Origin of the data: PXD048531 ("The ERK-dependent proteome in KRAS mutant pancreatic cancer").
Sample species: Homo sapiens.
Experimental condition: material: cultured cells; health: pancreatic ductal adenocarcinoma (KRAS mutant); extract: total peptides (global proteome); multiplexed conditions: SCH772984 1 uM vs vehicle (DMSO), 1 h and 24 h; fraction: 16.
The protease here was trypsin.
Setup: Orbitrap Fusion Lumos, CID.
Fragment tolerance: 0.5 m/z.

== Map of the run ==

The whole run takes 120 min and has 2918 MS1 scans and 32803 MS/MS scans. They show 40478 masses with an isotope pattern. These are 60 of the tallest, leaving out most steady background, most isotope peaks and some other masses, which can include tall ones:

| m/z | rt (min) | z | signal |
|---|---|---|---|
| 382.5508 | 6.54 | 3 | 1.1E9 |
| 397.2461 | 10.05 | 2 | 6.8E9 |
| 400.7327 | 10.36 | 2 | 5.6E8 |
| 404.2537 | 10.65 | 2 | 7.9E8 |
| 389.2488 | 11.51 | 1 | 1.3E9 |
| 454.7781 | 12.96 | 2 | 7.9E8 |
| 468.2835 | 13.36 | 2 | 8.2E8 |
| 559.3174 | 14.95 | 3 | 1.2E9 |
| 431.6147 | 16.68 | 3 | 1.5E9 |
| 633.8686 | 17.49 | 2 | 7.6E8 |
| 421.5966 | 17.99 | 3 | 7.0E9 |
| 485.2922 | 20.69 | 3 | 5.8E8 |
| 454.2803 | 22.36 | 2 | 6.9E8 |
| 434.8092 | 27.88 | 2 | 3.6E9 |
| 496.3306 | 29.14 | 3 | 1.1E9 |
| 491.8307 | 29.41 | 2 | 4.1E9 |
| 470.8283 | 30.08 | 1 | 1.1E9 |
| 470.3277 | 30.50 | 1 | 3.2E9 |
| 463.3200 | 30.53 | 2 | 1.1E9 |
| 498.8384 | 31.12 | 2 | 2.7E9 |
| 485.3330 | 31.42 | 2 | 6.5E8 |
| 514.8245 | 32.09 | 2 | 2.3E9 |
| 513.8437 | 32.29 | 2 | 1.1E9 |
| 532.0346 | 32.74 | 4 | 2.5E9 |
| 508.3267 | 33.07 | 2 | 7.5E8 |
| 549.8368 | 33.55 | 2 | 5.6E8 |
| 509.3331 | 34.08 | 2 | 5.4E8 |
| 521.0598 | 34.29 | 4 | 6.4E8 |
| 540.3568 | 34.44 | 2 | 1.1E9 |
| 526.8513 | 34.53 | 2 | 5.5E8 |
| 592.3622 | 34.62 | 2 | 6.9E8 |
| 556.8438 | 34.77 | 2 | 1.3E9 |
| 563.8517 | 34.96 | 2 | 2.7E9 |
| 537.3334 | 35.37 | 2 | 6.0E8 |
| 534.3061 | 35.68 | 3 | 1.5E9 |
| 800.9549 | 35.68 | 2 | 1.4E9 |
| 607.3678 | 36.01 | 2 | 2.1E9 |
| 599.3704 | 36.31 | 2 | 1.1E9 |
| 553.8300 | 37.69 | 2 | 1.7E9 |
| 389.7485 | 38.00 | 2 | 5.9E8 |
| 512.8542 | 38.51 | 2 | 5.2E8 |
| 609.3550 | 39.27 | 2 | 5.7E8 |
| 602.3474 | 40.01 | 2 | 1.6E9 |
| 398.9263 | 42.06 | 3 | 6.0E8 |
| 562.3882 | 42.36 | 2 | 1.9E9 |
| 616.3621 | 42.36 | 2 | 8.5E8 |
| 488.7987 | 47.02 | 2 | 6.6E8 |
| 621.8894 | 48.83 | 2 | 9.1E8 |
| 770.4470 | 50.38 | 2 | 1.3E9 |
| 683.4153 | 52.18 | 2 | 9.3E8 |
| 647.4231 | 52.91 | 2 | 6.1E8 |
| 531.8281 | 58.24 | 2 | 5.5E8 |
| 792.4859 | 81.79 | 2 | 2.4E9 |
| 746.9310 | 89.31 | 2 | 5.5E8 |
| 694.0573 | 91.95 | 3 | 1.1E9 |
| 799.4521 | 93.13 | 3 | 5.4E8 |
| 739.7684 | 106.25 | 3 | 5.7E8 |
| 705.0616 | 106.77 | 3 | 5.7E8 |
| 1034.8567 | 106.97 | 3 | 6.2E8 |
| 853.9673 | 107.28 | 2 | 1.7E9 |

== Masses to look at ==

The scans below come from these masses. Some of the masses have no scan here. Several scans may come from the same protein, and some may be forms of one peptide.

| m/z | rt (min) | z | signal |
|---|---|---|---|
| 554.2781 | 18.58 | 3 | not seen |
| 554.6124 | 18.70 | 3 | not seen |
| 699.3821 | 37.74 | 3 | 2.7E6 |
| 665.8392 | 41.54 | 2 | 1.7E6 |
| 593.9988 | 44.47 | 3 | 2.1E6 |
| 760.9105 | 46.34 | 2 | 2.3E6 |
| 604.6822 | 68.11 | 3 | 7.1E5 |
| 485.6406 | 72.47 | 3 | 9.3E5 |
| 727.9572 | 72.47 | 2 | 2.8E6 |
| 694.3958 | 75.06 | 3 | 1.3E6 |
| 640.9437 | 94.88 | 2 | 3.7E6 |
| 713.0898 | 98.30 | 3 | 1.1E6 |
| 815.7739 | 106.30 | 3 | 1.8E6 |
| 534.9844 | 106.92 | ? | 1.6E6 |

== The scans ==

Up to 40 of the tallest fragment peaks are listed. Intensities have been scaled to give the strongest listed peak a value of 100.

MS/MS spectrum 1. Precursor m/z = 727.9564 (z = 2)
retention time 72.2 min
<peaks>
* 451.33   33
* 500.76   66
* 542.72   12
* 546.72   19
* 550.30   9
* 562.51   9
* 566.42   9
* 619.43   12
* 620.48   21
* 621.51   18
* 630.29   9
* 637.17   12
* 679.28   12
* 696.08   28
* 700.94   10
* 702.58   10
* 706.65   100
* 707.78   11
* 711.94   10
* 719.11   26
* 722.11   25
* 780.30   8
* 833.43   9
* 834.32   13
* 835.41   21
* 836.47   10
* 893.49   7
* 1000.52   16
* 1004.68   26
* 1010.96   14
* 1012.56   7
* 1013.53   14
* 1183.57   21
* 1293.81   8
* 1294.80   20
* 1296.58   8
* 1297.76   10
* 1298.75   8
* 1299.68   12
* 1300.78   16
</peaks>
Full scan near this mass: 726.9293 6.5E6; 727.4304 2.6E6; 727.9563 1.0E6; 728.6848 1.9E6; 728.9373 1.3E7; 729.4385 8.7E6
Match: (+304.21)-SGILTLDK(+304.21)
Estimated confidence: 90%
From: Protein strawberry notch homolog 1 (SBNO1, A3KN83)
Interpreted peaks: y1+ at 451.33; b3+ at 562.51; y2+ at 566.42; y3+ at 679.28; p-H2O++ at 719.11; y4+ at 780.30; y5+ at 893.49; b7+ at 1004.68

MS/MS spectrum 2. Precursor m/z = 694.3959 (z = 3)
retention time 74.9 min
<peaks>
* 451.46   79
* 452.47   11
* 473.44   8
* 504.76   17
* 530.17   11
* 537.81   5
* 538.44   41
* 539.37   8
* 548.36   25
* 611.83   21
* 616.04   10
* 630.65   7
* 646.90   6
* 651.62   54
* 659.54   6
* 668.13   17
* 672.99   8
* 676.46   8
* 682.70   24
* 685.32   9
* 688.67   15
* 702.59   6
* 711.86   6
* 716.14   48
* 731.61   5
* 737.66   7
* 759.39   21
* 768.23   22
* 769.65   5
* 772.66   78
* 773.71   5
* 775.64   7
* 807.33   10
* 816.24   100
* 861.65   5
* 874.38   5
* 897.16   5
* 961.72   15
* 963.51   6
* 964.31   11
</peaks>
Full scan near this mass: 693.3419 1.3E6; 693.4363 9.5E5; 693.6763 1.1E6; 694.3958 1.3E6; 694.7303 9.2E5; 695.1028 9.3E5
Match: (+304.21)-LAAEGQAIDGAELSK(+304.21)
Estimated confidence: 90%
From: WD repeat-containing protein 37 (WDR37, Q9Y2I8)
Interpreted peaks: y1+ at 451.46; y1+ 13C at 452.47; b7++ at 473.44; b8++ at 530.17; y2+ at 538.44; y2+ 13C at 539.37; b10++ at 616.04; y3+ or b11++ at 651.62; b12++ at 716.14; b13++ at 772.66; b14-H2O++ at 807.33; b14++ at 816.24

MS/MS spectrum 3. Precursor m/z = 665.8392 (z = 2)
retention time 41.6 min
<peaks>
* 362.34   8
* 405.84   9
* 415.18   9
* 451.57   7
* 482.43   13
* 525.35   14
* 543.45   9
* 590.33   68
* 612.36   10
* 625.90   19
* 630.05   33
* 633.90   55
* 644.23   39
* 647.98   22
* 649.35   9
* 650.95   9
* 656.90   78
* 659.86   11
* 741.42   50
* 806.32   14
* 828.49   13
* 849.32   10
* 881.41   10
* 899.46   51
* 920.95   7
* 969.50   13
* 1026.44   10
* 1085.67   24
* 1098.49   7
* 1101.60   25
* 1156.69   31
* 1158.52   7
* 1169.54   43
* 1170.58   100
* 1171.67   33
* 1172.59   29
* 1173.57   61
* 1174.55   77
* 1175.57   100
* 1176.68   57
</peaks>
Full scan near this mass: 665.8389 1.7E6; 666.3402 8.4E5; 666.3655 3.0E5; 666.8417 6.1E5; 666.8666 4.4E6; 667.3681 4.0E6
Match: (+304.21)-GYSESAWAR
Estimated confidence: 99%
From: Microtubule cross-linking factor 1 (MTCL1, Q9Y4B5)
Interpreted peaks: b1+ at 362.34; y3-NH3+ at 415.18; b2+ at 525.35; y5+ at 590.33; b3+ at 612.36; p-H2O++ at 656.90; b4+ at 741.42; y7+ at 806.32; b5+ at 828.49; b6-H2O+ at 881.41; b6+ at 899.46; y8+ at 969.50; b7+ at 1085.67; b8+ at 1156.69

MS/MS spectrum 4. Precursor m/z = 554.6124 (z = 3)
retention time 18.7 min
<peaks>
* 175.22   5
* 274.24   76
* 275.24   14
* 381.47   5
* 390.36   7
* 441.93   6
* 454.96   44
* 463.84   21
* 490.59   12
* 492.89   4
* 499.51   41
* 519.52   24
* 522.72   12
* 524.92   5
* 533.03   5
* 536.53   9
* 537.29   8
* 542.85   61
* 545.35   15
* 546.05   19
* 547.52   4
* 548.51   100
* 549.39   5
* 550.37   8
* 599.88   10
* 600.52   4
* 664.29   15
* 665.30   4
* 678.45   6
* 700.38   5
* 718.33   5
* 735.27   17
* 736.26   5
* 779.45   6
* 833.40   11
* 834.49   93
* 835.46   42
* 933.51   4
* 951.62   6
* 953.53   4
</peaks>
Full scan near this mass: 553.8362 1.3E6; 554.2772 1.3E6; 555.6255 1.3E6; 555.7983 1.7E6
Match: (+304.21)-TSGQTFANSNSSR at M+1
Estimated confidence: 99%
From: Kinesin-like protein KIF2C (KIF2C, Q99661)
Interpreted peaks: y8++ at 441.93; b6-H2O++ at 454.96; b6++ at 463.84; b7-H2O++ at 490.59; b7++ at 499.51; p-H2O+++ at 548.51; b9++ at 599.88; y6+ at 664.29; y6+ 13C at 665.30; b4+ at 678.45; b11++ at 700.38; y7-NH3+ at 718.33; y7+ or b12-H2O++ at 735.27; b5+ at 779.45

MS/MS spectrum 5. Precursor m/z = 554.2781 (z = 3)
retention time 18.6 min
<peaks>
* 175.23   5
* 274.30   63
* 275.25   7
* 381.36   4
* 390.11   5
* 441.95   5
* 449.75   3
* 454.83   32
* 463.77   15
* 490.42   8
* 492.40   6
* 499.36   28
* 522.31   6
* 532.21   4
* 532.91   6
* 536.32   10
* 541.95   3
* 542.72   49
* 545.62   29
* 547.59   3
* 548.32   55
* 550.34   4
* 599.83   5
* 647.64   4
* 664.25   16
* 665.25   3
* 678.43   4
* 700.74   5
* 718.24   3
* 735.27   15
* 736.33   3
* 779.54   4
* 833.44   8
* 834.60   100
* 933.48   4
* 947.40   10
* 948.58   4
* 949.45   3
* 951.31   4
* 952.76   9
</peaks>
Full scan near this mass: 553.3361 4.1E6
Match: (+304.21)-TSGQTFANSNSSR
Estimated confidence: 99%
From: Kinesin-like protein KIF2C (KIF2C, Q99661)
Interpreted peaks: y8++ at 441.95; b6-H2O++ at 454.83; b6++ at 463.77; b7-H2O++ at 490.42; y9++ at 492.40; b7++ at 499.36; a3+ at 522.31; p-H2O+++ at 548.32; b9++ at 599.83; y6+ at 664.25; y6+ 13C at 665.25; b4+ at 678.43; y7-NH3+ at 718.24; y7+ at 735.27; y7+ 13C at 736.33; b5+ at 779.54

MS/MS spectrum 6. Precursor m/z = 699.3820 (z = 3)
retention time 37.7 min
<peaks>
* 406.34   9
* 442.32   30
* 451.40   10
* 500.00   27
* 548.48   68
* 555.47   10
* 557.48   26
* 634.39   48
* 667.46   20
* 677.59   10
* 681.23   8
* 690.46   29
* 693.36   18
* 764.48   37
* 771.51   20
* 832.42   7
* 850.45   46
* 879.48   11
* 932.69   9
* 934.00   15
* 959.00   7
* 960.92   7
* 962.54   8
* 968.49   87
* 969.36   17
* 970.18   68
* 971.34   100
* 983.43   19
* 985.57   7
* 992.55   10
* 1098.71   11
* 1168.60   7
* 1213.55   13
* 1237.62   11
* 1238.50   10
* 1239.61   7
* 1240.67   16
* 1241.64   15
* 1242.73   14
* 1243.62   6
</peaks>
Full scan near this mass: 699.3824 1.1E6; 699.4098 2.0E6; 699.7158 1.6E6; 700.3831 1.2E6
Match: (+304.21)-SYPSEDDDK(+304.21)K(+304.21)
Estimated confidence: 99%
From: Chromobox protein homolog 1 (CBX1, P83916)
Interpreted peaks: y2++ at 442.32; y1+ at 451.40; y3++ at 500.00; b2+ at 555.47; y4++ at 557.48; b3-H2O+ at 634.39; p-H2O+++ at 693.36; y8++ at 771.51; b5-H2O+ at 850.45; b6+ at 983.43; b7+ at 1098.71; b8+ at 1213.55

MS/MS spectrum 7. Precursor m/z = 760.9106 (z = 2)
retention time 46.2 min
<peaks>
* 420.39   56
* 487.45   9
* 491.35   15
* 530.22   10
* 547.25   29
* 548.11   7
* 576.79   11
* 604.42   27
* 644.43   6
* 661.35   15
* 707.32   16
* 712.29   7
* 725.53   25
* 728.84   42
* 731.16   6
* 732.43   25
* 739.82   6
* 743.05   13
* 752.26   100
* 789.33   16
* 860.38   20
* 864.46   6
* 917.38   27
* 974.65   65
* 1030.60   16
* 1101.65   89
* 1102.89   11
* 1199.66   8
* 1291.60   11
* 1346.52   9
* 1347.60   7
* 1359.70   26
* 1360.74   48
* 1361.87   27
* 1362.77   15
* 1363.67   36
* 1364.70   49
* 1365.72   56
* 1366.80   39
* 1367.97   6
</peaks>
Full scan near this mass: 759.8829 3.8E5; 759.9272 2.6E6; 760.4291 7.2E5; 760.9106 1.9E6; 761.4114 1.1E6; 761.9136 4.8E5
Match: (+304.21)-DALQQNPGAFR
Estimated confidence: 99%
From: 28S rRNA (cytosine-C(5))-methyltransferase (NSUN5, Q96P11) (or a close relative)
Interpreted peaks: b1+ at 420.39; b2+ at 491.35; y5-NH3+ at 530.22; y5+ at 547.25; y5+ 13C at 548.11; b3+ at 604.42; y6-NH3+ at 644.43; y6+ at 661.35; b4+ at 732.43; p-H2O++ at 752.26; y7+ at 789.33; b5+ at 860.38; y8+ at 917.38; b6+ at 974.65; y9+ at 1030.60; y10+ at 1101.65; b9+ at 1199.66; b10+ at 1346.52; b10+ 13C at 1347.60

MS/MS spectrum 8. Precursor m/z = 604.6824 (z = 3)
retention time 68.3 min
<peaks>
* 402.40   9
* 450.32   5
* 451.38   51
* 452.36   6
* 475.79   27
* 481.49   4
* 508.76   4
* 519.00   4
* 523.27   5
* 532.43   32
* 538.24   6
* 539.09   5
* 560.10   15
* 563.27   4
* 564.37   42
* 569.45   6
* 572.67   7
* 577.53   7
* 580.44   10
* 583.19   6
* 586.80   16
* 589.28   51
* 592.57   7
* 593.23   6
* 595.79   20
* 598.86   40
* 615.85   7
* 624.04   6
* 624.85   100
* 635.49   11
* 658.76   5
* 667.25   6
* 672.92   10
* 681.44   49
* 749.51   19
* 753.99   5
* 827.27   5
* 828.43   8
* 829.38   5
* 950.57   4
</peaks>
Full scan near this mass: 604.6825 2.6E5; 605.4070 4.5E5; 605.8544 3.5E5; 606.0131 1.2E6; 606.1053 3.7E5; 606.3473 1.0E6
Match: (+304.21)-THEMFINAIK(+304.21)
Estimated confidence: 99%
From: Brefeldin A-inhibited guanine nucleotide-exchange protein 2 (ARFGEF2, Q9Y6D5)
Interpreted peaks: b4++ at 402.40; y1+ at 451.38; y1+ 13C at 452.36; b5++ at 475.79; b6++ at 532.43; y2+ at 564.37; b7-H2O++ at 580.44; b7++ at 589.28; p-H2O+++ at 598.86; b8++ at 624.85; y3+ or y8++ at 635.49; b9++ at 681.44; y4+ at 749.51; b5+ at 950.57

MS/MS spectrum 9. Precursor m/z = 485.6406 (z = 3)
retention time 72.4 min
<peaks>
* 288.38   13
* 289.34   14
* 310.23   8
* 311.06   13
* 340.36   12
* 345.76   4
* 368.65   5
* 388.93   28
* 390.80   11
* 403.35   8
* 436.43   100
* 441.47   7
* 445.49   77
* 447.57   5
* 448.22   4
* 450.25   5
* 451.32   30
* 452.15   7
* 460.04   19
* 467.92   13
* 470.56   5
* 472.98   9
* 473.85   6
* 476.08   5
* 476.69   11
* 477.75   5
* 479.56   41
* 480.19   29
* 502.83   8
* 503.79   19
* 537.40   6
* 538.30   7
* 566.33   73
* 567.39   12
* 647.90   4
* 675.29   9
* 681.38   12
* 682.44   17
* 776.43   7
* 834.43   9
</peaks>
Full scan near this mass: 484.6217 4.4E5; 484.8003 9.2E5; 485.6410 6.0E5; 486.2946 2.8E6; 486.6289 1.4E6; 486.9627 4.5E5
Match: (+304.21)-SGILTLDK(+304.21)
Estimated confidence: 99%
From: Protein strawberry notch homolog 1 (SBNO1, A3KN83)
Interpreted peaks: y3++ at 340.36; b5++ at 388.93; y4++ at 390.80; b6-H2O++ at 436.43; b6++ at 445.49; y5++ at 447.57; y1+ at 451.32; y1+ 13C at 452.15; p-H2O+++ at 479.56; b7++ at 502.83; y6++ at 503.79; y2+ at 566.33; y2+ 13C at 567.39; b4+ at 675.29; b5+ at 776.43

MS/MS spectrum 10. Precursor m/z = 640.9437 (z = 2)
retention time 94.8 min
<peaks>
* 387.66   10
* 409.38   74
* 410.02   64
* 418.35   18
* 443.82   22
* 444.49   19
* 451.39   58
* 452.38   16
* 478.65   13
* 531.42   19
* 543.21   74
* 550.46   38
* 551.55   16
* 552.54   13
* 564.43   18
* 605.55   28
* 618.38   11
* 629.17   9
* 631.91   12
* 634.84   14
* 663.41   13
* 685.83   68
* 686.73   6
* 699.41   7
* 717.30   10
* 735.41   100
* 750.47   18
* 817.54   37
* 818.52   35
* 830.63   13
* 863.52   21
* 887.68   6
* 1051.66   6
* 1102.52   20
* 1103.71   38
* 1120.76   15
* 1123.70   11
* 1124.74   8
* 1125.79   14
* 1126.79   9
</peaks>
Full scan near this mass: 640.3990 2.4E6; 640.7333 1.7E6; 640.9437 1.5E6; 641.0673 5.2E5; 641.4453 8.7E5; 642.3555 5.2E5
Match: unassigned

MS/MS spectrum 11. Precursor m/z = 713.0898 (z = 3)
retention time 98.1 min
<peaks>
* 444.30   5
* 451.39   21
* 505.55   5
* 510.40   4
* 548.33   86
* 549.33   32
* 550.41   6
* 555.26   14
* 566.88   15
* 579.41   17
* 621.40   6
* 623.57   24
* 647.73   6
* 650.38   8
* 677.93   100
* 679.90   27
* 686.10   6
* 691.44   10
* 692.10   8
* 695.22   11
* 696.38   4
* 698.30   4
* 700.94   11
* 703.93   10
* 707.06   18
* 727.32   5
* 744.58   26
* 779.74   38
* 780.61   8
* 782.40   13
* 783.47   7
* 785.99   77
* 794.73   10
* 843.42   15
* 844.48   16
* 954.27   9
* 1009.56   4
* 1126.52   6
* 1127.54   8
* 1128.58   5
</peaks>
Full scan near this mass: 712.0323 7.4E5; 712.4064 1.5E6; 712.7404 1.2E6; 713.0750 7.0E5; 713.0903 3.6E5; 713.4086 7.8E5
Match: (+304.21)-IASM(+15.99)APGALLLEAQK(+304.21)
Estimated confidence: 90%
From: Vacuolar protein sorting-associated protein 16 homolog (VPS16, Q9H269)
Interpreted peaks: y1+ at 451.39; b8++ at 510.40; a3+ at 548.33; b9++ at 566.88; y2+ at 579.41; b10++ at 623.57; y3+ at 650.38; b11++ at 679.90; b12++ at 744.58; y4+ or b13++ at 779.74; b5+ at 794.73

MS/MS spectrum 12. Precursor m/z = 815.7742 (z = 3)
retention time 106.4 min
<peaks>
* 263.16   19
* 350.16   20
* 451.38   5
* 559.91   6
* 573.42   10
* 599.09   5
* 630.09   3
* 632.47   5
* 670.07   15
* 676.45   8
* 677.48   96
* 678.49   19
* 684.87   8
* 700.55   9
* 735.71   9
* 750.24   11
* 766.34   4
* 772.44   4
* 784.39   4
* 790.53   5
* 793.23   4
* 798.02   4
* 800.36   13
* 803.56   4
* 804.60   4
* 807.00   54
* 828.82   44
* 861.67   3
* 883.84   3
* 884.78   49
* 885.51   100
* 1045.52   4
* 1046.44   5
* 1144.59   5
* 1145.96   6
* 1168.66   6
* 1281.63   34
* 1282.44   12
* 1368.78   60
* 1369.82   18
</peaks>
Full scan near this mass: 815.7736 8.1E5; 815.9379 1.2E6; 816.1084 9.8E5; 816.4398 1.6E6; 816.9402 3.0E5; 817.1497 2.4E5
Match: (+304.21)-TDIELEIYGMEGIPEK(+304.21)
Estimated confidence: 90%
From: BUB3-interacting and GLEBS motif-containing protein ZNF207 (ZNF207, O43670)
Interpreted peaks: y1+ at 451.38; b8-H2O++ at 632.47; b9++ at 670.07; y3+ at 677.48; y3+ 13C at 678.49; b10++ at 735.71; y4-H2O+ at 772.44; y4+ at 790.53; b11++ at 800.36; b12++ at 828.82; b13++ at 884.78; b8+ at 1281.63; b8+ 13C at 1282.44

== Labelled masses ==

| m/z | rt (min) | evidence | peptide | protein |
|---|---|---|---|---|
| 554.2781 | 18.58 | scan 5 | (+304.21)-TSGQTFANSNSSR | KIF2C |
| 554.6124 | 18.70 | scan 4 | (+304.21)-TSGQTFANSNSSR at M+1 | KIF2C |
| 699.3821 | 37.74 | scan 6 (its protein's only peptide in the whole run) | (+304.21)-SYPSEDDDK(+304.21)K(+304.21) | CBX1 (rests on one peptide) |
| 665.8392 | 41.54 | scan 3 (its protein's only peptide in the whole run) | (+304.21)-GYSESAWAR | MTCL1 (rests on one peptide) |
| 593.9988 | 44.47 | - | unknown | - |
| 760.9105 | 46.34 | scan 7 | (+304.21)-DALQQNPGAFR | NSUN5 (or a close relative) |
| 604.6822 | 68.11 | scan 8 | (+304.21)-THEMFINAIK(+304.21) | ARFGEF2 |
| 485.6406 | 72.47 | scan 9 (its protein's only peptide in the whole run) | (+304.21)-SGILTLDK(+304.21) | SBNO1 (rests on one peptide) |
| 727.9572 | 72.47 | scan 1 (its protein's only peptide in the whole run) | (+304.21)-SGILTLDK(+304.21) | SBNO1 (rests on one peptide) |
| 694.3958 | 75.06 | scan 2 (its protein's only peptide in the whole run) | (+304.21)-LAAEGQAIDGAELSK(+304.21) | WDR37 (rests on one peptide) |
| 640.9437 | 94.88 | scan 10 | unknown | - |
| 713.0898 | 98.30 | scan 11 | (+304.21)-IASM(+15.99)APGALLLEAQK(+304.21) | VPS16 |
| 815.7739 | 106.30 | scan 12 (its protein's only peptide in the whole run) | (+304.21)-TDIELEIYGMEGIPEK(+304.21) | ZNF207 (rests on one peptide) |
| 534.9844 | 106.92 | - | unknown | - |